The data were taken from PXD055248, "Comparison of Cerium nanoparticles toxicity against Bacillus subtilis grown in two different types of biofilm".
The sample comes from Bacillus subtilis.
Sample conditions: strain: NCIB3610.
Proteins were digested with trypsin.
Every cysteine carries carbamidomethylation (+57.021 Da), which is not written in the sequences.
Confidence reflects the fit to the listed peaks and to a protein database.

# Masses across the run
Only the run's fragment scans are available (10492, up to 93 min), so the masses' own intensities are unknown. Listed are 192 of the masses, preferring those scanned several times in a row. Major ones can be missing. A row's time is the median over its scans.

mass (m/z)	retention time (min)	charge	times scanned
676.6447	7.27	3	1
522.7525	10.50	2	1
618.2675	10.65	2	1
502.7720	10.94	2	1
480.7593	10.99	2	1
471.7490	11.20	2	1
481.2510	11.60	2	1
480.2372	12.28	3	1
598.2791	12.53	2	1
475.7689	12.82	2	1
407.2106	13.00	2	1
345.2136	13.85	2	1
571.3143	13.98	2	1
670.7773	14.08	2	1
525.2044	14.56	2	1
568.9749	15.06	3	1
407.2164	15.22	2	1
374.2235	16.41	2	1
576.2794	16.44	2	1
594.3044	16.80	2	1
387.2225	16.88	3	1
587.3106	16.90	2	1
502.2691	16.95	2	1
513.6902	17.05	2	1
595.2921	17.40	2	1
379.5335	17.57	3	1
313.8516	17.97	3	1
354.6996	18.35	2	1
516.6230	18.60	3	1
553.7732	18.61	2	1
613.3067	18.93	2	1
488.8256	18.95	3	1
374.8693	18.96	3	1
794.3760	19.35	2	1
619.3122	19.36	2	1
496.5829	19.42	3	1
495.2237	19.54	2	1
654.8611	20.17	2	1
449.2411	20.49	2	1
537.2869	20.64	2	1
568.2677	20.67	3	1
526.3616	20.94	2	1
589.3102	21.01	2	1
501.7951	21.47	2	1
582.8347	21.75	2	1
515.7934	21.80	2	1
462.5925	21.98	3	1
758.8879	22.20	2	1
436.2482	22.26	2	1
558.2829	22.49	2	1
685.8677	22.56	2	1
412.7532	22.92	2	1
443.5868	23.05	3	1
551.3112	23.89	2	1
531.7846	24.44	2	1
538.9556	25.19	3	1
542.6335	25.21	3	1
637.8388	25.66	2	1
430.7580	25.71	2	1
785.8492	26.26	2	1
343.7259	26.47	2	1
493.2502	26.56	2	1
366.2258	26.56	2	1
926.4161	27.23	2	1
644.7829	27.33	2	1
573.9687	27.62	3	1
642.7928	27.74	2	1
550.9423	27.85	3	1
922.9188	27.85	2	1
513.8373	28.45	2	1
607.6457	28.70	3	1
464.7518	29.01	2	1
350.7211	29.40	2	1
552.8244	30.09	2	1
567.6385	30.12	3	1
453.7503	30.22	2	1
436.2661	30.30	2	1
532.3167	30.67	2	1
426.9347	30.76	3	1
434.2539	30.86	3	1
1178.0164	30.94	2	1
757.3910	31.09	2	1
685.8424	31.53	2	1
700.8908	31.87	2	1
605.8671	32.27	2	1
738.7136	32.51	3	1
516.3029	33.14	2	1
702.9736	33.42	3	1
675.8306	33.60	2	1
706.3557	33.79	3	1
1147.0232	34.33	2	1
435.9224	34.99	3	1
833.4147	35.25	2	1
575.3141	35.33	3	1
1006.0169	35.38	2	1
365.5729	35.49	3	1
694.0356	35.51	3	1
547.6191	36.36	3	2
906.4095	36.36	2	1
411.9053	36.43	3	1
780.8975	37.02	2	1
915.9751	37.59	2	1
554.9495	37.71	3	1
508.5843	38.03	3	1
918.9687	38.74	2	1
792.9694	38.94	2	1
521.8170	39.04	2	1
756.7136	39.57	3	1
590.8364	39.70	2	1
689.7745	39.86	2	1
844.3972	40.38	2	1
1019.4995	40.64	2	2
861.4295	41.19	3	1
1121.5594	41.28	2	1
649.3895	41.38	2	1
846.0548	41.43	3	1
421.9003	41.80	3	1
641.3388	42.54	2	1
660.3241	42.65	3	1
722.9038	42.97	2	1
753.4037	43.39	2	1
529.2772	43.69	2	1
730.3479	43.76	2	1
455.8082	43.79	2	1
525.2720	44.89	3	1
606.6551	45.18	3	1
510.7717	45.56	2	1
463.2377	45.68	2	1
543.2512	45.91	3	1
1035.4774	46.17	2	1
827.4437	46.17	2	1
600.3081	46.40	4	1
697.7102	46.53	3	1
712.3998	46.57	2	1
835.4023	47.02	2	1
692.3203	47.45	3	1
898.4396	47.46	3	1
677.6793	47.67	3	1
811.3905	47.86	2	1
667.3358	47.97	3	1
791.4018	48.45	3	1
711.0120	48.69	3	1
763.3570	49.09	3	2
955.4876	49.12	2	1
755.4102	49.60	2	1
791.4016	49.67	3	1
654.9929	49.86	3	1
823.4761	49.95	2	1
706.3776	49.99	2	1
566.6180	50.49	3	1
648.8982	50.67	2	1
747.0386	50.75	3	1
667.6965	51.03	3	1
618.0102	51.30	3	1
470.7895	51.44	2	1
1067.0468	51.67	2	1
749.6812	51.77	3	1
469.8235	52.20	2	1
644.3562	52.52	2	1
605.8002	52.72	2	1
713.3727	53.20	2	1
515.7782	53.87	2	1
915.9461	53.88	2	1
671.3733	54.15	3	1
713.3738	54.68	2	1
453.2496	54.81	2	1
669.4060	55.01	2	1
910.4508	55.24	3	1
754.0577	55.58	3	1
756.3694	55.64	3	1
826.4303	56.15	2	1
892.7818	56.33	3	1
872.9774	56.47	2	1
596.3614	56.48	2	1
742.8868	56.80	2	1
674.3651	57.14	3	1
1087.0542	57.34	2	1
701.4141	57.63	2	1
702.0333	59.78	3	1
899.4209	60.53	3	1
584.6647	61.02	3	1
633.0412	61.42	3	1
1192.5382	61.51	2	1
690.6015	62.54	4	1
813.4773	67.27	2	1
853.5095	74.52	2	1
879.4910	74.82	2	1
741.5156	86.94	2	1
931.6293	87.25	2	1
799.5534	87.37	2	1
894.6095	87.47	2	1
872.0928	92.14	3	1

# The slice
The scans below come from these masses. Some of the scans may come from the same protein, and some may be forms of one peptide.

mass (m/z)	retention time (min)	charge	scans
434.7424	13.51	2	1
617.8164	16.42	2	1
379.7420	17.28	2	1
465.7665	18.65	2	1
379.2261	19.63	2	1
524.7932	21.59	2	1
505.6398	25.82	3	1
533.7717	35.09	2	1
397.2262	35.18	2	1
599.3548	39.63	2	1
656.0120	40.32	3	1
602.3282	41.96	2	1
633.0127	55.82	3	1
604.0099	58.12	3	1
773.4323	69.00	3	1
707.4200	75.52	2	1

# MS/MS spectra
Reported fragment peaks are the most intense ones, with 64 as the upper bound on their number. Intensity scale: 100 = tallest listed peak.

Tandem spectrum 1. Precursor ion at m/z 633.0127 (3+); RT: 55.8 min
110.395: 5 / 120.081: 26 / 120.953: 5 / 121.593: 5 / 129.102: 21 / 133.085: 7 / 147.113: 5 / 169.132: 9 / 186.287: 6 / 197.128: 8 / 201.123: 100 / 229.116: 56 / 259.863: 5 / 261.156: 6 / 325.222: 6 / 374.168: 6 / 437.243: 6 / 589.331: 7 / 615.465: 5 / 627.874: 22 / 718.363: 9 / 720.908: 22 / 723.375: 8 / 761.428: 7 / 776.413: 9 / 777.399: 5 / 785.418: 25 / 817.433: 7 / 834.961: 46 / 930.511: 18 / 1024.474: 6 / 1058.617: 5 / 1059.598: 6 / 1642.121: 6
Ranking:
  DIVEGEPVKLVETLAER	0.99
Protein: Dihydroneopterin aldolase (folB, P28823)
Peak identities: 169.132 is int. PV-28, 197.128 is int. PV, 201.123 is a2, 229.116 is b2, 325.222 is int. PVK, 589.331 is y5, 627.874 is y11^2, 718.363 is y6, 720.908 is y13^2, 776.413 is y14-18^2, 785.418 is y14^2, 817.433 is y7, 834.961 is y15^2, 930.511 is y8, 1058.617 is y9

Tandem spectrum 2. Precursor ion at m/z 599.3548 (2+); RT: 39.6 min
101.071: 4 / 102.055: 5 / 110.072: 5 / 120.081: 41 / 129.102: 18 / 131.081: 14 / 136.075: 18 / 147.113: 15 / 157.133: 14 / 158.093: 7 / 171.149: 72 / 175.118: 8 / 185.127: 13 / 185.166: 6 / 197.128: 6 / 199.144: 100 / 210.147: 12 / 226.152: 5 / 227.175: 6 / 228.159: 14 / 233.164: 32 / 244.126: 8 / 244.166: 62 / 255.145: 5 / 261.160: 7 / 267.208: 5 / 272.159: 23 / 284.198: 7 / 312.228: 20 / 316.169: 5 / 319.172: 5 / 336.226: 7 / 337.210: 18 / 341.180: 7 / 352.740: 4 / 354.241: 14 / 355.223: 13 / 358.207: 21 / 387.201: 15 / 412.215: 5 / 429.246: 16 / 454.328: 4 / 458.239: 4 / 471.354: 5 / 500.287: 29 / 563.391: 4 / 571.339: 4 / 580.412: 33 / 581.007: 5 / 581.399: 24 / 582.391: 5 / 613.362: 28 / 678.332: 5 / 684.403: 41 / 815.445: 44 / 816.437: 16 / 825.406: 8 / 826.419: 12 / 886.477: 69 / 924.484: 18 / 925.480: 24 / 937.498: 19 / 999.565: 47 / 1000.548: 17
Ranking:
  VVIAMALAANPK	0.99
Protein: Oligopeptide transport ATP-binding protein OppD (oppD, P24136)
Peak identities: 129.102 is y1-18, 147.113 is y1, 157.133 is int. IA-28, 171.149 is a2, 185.127 is int. IA, 199.144 is b2, 244.166 is y2, 284.198 is int. VIA, 312.228 is b3, 316.169 is int. IAM, 341.180 is y3-17, 358.207 is y3, 412.215 is y4-17, 429.246 is y4, 500.287 is y5, 613.362 is y6, 684.403 is y7, 815.445 is y8, 886.477 is y9, 999.565 is y10

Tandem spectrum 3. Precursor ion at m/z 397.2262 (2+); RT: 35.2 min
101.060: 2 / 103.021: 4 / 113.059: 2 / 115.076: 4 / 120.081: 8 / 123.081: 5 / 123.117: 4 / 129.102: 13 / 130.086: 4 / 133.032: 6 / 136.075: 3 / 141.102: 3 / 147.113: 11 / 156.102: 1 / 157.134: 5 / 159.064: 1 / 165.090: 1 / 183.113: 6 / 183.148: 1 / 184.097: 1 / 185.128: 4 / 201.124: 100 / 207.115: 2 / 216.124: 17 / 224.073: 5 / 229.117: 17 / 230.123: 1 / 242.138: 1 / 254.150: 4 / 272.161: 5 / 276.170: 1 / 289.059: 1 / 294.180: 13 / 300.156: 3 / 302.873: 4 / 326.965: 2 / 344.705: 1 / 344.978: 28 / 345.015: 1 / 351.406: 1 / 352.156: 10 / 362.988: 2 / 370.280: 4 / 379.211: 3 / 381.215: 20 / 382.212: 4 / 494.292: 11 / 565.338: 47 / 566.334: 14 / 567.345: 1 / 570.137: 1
Ranking:
  DLAISFK	0.95
Protein: Oligopeptide transport ATP-binding protein OppD (oppD, P24136)
Peak identities: 120.081 is immonium F, 129.102 is y1-18, 130.086 is y1-17, 147.113 is y1, 157.134 is int. LA-28, 185.128 is int. LA, 201.124 is a2, 229.117 is b2, 272.161 is a3, 276.170 is y2-18, 294.180 is y2, 300.156 is b3, 381.215 is y3, 494.292 is y4, 565.338 is y5

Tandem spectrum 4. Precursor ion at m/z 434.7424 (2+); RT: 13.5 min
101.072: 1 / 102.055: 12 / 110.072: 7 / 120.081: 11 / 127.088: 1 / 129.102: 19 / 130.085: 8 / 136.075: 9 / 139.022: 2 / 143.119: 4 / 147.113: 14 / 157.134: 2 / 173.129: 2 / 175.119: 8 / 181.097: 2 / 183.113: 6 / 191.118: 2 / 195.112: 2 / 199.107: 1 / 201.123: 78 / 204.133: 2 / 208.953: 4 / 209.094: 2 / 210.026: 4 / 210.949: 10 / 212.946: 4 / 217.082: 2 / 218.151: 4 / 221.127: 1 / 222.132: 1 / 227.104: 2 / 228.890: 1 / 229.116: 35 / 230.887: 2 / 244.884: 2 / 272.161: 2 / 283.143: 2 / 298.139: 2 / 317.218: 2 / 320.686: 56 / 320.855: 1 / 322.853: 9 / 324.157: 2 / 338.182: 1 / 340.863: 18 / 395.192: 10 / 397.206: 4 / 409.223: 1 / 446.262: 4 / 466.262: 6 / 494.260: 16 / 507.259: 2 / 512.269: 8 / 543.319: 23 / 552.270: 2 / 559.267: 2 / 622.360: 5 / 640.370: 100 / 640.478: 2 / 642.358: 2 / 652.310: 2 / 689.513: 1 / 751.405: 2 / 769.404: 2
Ranking:
  VEPPEAVK	0.99
Protein: Oligopeptide transport ATP-binding protein OppD (oppD, P24136)
Peak identities: 102.055 is immonium E, 129.102 is y1-18, 130.085 is y1-17, 147.113 is y1, 195.112 is int. PP, 199.107 is int. EP-28, 201.123 is a2, 209.094 is int. EP-18, 227.104 is int. EP, 229.116 is b2, 272.161 is y5^2, 298.139 is int. PEA, 317.218 is y3, 320.686 is y6^2, 324.157 is int. EPP, 395.192 is int. PPEA, 397.206 is int. PEAV, 446.262 is y4, 494.260 is int. PPEAV, 543.319 is y5, 552.270 is b5, 622.360 is y6-18, 640.370 is y6, 751.405 is y7-18, 769.404 is y7

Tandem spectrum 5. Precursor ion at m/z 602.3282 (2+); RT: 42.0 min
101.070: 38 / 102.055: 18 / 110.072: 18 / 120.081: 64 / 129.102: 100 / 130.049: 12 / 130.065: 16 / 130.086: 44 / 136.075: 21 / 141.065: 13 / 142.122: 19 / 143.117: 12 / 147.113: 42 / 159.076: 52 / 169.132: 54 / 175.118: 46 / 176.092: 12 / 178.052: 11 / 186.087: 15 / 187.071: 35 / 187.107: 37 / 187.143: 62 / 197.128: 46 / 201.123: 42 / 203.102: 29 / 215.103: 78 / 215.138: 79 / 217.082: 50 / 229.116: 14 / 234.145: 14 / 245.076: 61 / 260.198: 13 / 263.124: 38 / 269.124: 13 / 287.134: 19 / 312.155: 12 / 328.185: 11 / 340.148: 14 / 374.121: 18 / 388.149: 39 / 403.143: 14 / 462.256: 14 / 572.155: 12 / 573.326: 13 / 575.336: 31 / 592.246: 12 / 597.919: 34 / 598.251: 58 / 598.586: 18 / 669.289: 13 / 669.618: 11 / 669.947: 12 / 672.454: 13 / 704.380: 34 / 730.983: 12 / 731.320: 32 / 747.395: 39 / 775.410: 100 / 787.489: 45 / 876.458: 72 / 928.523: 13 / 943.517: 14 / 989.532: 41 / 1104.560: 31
Ranking:
  VDLTAELDLSK	0.99
Protein: Dihydroneopterin aldolase (folB, P28823)
Peak identities: 102.055 is immonium E, 129.102 is y1-18, 130.086 is y1-17, 147.113 is y1, 187.107 is a2, 215.103 is b2, 234.145 is y2, 328.185 is b3, 462.256 is y4, 575.336 is y5, 704.380 is y6, 775.410 is y7, 876.458 is y8, 989.532 is y9, 1104.560 is y10

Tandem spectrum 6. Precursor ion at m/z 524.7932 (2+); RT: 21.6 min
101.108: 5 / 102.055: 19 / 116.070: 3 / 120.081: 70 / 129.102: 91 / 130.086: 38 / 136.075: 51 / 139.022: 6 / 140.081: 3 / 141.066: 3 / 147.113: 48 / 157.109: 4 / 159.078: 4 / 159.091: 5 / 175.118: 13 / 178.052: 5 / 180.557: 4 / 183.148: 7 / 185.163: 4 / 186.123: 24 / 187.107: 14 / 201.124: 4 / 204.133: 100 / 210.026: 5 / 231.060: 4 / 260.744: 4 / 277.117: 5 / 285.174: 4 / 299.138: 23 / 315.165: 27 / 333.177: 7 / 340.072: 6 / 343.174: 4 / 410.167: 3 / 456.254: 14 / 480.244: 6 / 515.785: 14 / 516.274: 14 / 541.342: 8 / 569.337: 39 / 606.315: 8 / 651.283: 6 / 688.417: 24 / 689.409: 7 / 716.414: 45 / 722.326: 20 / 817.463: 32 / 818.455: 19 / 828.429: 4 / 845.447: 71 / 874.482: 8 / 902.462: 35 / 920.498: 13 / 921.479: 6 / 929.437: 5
Ranking:
  RGEILFEGK	0.99
Protein: Oligopeptide transport ATP-binding protein OppD (oppD, P24136)
Peak identities: 101.108 is immonium K, 102.055 is immonium E, 120.081 is immonium F, 129.102 is y1-18, 130.086 is y1-17, 147.113 is y1, 186.123 is y2-18, 187.107 is y2-17, 204.133 is y2, 277.117 is int. FE, 285.174 is b5^2, 315.165 is y3-18, 333.177 is y3, 343.174 is b3, 456.254 is b4, 480.244 is y4, 515.785 is prec-18^2, 516.274 is prec-17^2, 541.342 is a5, 569.337 is b5, 688.417 is a6, 716.414 is b6, 828.429 is b7-17, 845.447 is b7, 874.482 is y8-18, 902.462 is b8

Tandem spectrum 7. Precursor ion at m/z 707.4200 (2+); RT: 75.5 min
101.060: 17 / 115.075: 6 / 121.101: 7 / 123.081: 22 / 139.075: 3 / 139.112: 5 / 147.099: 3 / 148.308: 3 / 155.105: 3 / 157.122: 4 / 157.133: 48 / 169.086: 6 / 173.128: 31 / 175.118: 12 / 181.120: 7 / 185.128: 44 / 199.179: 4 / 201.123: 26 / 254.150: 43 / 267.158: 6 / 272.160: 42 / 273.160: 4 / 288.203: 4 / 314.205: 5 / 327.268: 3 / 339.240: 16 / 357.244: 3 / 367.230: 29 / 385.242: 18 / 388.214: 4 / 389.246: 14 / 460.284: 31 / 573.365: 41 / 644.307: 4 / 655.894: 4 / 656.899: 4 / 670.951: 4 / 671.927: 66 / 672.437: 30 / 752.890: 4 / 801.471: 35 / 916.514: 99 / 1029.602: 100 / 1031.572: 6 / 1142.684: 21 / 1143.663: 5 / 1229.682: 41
Ranking:
  ALSILDEVIATIR	0.99
Protein: DNA topoisomerase 4 subunit A (parC, Q45066)
Peak identities: 157.133 is a2, 173.128 is int. LS-28, 175.118 is y1, 185.128 is b2, 201.123 is int. LS, 254.150 is b3-18, 272.160 is b3, 288.203 is y2, 314.205 is int. LSI, 367.230 is b4-18, 385.242 is b4, 389.246 is y3, 460.284 is y4, 573.365 is y5, 672.437 is y6, 801.471 is y7, 916.514 is y8, 1029.602 is y9, 1142.684 is y10

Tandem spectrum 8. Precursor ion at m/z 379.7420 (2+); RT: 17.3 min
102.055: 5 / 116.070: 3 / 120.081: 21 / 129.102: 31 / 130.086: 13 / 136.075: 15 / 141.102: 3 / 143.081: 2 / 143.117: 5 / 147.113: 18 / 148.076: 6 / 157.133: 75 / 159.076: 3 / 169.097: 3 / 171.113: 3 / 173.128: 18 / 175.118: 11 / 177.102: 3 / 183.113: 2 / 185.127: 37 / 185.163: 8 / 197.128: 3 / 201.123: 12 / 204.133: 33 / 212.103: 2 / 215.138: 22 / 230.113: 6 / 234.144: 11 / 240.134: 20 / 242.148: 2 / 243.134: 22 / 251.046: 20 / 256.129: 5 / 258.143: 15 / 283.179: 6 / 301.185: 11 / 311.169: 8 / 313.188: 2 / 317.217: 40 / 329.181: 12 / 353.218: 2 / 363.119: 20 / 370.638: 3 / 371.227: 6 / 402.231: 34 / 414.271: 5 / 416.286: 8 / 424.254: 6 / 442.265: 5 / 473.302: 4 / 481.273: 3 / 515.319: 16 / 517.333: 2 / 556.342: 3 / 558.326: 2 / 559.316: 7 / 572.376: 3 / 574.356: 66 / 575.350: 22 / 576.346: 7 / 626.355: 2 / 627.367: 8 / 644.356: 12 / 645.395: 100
Ranking:
  IAGTVLGK	0.99
Protein: Dihydroneopterin aldolase (folB, P28823)
Peak identities: 129.102 is y1-18, 130.086 is y1-17, 143.117 is int. LG-28, 147.113 is y1, 157.133 is a2, 159.076 is int. GT, 171.113 is int. LG, 173.128 is int. TV-28, 183.113 is int. TV-18, 185.127 is b2, 201.123 is int. TV, 204.133 is y2, 212.103 is int. AGT-18, 230.113 is int. AGT, 240.134 is int. GTV-18, 242.148 is b3, 258.143 is int. GTV, 317.217 is y3, 329.181 is int. AGTV, 371.227 is prec-17^2, 414.271 is a5, 416.286 is y4, 424.254 is b5-18, 442.265 is b5, 517.333 is y5, 556.342 is y6-18, 574.356 is y6, 645.395 is y7

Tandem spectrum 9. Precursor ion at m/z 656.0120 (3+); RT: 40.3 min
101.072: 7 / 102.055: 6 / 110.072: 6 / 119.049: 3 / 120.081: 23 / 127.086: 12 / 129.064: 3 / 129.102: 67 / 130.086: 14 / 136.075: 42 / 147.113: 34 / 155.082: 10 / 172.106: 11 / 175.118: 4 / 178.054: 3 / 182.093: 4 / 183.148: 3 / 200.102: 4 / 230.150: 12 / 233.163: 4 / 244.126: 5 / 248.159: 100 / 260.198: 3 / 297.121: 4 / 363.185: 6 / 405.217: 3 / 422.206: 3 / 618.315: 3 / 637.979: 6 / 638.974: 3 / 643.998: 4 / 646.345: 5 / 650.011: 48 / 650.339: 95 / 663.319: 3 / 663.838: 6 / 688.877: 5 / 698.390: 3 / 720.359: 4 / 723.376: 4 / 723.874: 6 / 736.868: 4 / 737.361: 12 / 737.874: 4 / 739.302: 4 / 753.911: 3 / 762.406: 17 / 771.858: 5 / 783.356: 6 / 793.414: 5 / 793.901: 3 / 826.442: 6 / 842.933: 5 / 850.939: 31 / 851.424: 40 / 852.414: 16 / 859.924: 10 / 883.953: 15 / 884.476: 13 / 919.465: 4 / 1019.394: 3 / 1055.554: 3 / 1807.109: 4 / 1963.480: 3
Ranking:
  QADKFNRPIICFIDTK	0.99
Protein: Acetyl-coenzyme A carboxylase carboxyl transferase subunit alpha (accA, O34847)
Peak identities: 101.072 is a1, 120.081 is immonium F, 129.102 is y1-18, 130.086 is y1-17, 147.113 is y1, 172.106 is a2, 182.093 is b2-18, 200.102 is b2, 230.150 is y2-18, 244.126 is int. DK, 248.159 is y2, 297.121 is b3-18, 363.185 is y3, 422.206 is b7-17^2, 650.011 is prec-18^3, 650.339 is prec-17^3, 663.838 is b11-17^2, 688.877 is y11^2, 736.868 is b12-18^2, 737.361 is b12-17^2, 762.406 is y12^2, 783.356 is y6, 793.414 is b13-18^2, 793.901 is b13-17^2, 826.442 is y13^2, 850.939 is b14-18^2, 851.424 is b14-17^2, 859.924 is b14^2, 883.953 is y14^2, 919.465 is y15^2

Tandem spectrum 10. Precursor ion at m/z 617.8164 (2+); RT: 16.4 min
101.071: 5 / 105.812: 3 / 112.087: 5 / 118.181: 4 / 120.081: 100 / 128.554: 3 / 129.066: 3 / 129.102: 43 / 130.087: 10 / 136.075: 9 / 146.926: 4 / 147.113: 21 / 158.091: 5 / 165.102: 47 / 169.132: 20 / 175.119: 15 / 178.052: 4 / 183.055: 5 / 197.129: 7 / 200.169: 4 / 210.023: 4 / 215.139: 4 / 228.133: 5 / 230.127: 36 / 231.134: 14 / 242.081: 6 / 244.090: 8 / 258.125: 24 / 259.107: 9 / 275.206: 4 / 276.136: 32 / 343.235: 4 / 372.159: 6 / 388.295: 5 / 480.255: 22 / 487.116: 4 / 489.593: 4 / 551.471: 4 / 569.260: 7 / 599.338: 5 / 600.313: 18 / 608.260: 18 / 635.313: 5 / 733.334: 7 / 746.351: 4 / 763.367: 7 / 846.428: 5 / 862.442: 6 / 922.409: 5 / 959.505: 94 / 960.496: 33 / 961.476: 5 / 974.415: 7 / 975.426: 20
Ranking:
  FQPVQQCTVK	0.99
Protein: Dihydroneopterin aldolase (folB, P28823)
Peak identities: 101.071 is immonium Q, 120.081 is immonium F, 129.102 is y1-18, 130.087 is y1-17, 147.113 is y1, 169.132 is int. PV-28, 197.129 is int. PV, 228.133 is int. VQ, 258.125 is b2-18, 259.107 is b2-17, 276.136 is b2, 480.255 is y8^2, 600.313 is b5, 635.313 is y5, 746.351 is y6-17, 763.367 is y6, 862.442 is y7, 959.505 is y8

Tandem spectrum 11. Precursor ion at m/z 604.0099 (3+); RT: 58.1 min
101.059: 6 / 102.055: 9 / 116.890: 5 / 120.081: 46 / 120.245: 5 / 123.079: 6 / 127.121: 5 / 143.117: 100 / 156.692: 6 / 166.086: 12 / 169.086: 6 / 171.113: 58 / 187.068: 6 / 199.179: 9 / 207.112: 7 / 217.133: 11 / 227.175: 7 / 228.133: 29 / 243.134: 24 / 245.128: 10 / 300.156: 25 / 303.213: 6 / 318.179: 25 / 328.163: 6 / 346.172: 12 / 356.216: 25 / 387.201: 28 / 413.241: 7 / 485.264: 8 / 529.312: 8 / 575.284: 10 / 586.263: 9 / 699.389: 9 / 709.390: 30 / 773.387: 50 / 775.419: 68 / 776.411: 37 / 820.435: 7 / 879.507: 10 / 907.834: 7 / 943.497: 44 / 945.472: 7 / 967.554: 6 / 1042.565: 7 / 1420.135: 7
Ranking:
  AVELLELVGIPM(ox)PEKR	0.99
Protein: Oligopeptide transport ATP-binding protein OppD (oppD, P24136)
Peak identities: 102.055 is immonium E, 143.117 is a2, 171.113 is b2, 199.179 is int. LL-28, 227.175 is int. LL, 243.134 is int. EL, 300.156 is b3, 303.213 is y2, 356.216 is int. ELL, 387.201 is y6^2, 413.241 is b4, 529.312 is y4, 699.389 is y12^2, 773.387 is y6, 879.507 is y8-64, 943.497 is y8, 1042.565 is y9

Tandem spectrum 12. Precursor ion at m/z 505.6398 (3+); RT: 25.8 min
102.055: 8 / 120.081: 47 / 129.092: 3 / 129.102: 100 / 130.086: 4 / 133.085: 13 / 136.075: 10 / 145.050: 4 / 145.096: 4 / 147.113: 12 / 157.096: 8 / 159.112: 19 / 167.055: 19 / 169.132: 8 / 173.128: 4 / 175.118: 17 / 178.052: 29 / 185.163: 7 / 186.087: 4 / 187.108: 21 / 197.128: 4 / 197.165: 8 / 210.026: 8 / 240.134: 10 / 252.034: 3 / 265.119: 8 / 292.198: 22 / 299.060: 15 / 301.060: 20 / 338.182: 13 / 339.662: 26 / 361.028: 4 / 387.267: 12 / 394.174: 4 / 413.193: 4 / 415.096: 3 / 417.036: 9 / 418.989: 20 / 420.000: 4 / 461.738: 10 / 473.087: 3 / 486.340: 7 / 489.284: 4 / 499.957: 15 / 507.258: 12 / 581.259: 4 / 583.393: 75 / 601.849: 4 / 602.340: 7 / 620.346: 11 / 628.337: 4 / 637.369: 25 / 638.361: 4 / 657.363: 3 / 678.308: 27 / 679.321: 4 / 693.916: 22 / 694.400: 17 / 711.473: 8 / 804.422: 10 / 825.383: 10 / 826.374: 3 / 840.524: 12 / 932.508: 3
Ranking:
  KLANTFEKPVLVR	0.99
Protein: Oligopeptide transport ATP-binding protein OppD (oppD, P24136)
Peak identities: 102.055 is immonium E, 120.081 is immonium F, 175.118 is y1, 292.198 is y5^2, 387.267 is y3, 486.340 is y4, 499.957 is prec-17^3, 583.393 is y5, 601.849 is y10^2, 637.369 is y11^2, 657.363 is b6-18, 693.916 is y12^2, 804.422 is b7, 840.524 is y7, 932.508 is b8

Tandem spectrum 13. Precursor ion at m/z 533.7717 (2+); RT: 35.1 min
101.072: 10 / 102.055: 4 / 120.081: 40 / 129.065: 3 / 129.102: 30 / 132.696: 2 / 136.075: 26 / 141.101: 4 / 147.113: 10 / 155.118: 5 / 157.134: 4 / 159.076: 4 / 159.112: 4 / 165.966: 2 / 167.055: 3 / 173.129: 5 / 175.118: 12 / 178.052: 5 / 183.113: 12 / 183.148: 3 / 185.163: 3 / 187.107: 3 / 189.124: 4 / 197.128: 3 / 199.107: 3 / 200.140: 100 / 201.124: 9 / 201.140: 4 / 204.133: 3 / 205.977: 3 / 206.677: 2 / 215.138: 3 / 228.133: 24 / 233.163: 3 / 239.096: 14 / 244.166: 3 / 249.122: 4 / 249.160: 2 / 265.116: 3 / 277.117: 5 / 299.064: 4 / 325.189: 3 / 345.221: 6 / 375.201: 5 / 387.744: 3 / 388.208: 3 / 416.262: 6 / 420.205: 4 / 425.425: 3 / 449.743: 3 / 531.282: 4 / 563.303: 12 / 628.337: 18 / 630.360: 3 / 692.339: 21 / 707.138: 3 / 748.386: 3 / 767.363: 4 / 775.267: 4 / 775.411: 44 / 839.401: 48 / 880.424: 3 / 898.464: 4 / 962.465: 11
Ranking:
  NLFEM(ox)AGLR	0.99
Protein: Acetyl-coenzyme A carboxylase carboxyl transferase subunit alpha (accA, O34847)
Peak identities: 101.072 is int. AG-28, 102.055 is immonium E, 120.081 is immonium F, 129.065 is int. AG, 175.118 is y1, 200.140 is a2, 228.133 is b2, 249.122 is int. FE-28, 277.117 is int. FE, 345.221 is y3, 375.201 is b3, 388.208 is y7-64^2, 416.262 is y4, 420.205 is y7^2, 563.303 is y5, 628.337 is y6-64, 692.339 is y6, 775.411 is y7-64, 839.401 is y7

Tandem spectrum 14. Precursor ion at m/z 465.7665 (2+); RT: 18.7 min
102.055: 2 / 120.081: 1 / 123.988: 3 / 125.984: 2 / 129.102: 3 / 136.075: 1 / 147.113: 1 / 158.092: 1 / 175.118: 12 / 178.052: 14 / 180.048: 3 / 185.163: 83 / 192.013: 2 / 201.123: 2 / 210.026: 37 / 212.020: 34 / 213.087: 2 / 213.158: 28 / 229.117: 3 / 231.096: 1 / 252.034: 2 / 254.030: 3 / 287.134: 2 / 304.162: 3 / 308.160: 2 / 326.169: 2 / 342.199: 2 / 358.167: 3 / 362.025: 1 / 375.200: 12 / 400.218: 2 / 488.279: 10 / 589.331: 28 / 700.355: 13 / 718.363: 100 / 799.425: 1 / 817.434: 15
Relative to scan 1, this peptide measures about 966.50 Da lighter. Shared peaks include that scan's y5, y6 and y7.
Ranking:
  LVETLAER	0.99
Protein: Dihydroneopterin aldolase (folB, P28823)
Peak identities: 102.055 is immonium E, 158.092 is y1-17, 175.118 is y1, 185.163 is a2, 201.123 is int. VE-28, 213.087 is int. ET-18, 213.158 is b2, 229.117 is int. VE, 231.096 is int. ET, 287.134 is y2-17, 304.162 is y2, 342.199 is b3, 358.167 is y3-17, 375.200 is y3, 400.218 is y7-18^2, 488.279 is y4, 589.331 is y5, 700.355 is y6-18, 718.363 is y6, 799.425 is y7-18, 817.434 is y7

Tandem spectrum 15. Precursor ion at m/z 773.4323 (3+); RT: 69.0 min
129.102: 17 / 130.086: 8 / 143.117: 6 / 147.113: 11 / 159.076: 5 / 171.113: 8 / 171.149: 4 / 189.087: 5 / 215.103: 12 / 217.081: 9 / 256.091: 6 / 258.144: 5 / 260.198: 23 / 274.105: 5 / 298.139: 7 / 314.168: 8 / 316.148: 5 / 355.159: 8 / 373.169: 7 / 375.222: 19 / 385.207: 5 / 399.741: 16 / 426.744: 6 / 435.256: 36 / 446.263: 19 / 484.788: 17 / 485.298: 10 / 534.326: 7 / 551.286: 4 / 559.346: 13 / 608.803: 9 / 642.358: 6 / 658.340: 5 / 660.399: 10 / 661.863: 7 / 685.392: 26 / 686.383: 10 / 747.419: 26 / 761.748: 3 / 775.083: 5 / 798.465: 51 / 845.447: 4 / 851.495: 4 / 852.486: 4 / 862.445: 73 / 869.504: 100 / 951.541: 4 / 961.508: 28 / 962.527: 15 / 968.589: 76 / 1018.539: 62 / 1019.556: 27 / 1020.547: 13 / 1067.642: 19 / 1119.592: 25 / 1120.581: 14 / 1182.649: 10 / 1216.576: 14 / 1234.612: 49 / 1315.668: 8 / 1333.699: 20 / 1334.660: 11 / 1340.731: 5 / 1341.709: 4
Ranking: no reliable match

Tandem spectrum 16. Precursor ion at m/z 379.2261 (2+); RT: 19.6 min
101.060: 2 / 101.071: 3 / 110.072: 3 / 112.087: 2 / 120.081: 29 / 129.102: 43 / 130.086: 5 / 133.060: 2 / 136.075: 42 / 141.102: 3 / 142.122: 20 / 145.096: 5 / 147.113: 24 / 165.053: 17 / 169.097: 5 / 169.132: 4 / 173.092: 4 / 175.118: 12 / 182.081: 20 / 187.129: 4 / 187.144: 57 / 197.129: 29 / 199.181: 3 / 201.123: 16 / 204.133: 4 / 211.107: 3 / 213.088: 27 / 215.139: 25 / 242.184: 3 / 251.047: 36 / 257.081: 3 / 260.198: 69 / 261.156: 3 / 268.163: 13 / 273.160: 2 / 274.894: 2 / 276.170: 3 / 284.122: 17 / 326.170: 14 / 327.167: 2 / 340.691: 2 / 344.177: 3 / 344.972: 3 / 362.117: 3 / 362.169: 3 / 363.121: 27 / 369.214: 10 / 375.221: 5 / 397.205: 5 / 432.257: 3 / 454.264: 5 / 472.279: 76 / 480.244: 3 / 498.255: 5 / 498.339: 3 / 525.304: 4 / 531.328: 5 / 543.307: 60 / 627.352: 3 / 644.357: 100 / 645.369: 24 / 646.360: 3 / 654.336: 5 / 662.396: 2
Ranking:
  ITAPDLK	0.99
Protein: Acetyl-coenzyme A carboxylase carboxyl transferase subunit alpha (accA, O34847)
Peak identities: 129.102 is y1-18, 130.086 is y1-17, 141.102 is int. AP-28, 145.096 is int. TA-28, 147.113 is y1, 169.097 is int. AP, 173.092 is int. TA, 187.144 is a2, 197.129 is b2-18, 213.088 is int. PD, 215.139 is b2, 242.184 is y2-18, 260.198 is y2, 268.163 is b3-18, 284.122 is int. APD, 326.170 is int. PDL, 375.221 is y3, 397.205 is int. APDL, 454.264 is y4-18, 472.279 is y4, 480.244 is b5-18, 498.255 is b5, 525.304 is y5-18, 543.307 is y5, 644.357 is y6

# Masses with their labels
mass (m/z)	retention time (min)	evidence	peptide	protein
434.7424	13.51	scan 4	VEPPEAVK	oppD
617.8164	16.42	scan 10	FQPVQQCTVK	folB
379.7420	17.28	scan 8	IAGTVLGK	folB
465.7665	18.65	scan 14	LVETLAER	folB
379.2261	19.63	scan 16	ITAPDLK	accA
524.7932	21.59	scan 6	RGEILFEGK	oppD
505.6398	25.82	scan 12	KLANTFEKPVLVR	oppD
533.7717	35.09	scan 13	NLFEM(ox)AGLR	accA
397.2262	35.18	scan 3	DLAISFK	oppD
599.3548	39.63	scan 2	VVIAMALAANPK	oppD
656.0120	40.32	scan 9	QADKFNRPIICFIDTK	accA
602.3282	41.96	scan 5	VDLTAELDLSK	folB
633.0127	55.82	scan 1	DIVEGEPVKLVETLAER	folB
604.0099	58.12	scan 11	AVELLELVGIPM(ox)PEKR	oppD
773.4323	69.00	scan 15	no label	-
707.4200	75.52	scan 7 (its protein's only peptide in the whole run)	ALSILDEVIATIR	parC (rests on one peptide)

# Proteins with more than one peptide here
- Scans 1, 5, 8, 10 and 14: 5 peptides of Dihydroneopterin aldolase (folB, P28823). These scans cover residues 30-40 and 62-96 of its 120 residues.
- Scans 2, 3, 4, 6, 11 and 12: 6 peptides of Oligopeptide transport ATP-binding protein OppD (oppD, P24136). These scans cover residues 12-18, 70-78, 136-151, 167-178, 331-338 and 343-355 of its 358 residues.
- Scans 9, 13 and 16: 3 peptides of Acetyl-coenzyme A carboxylase carboxyl transferase subunit alpha (accA, O34847). These scans cover residues 145-160, 180-188 and 249-255 of its 325 residues.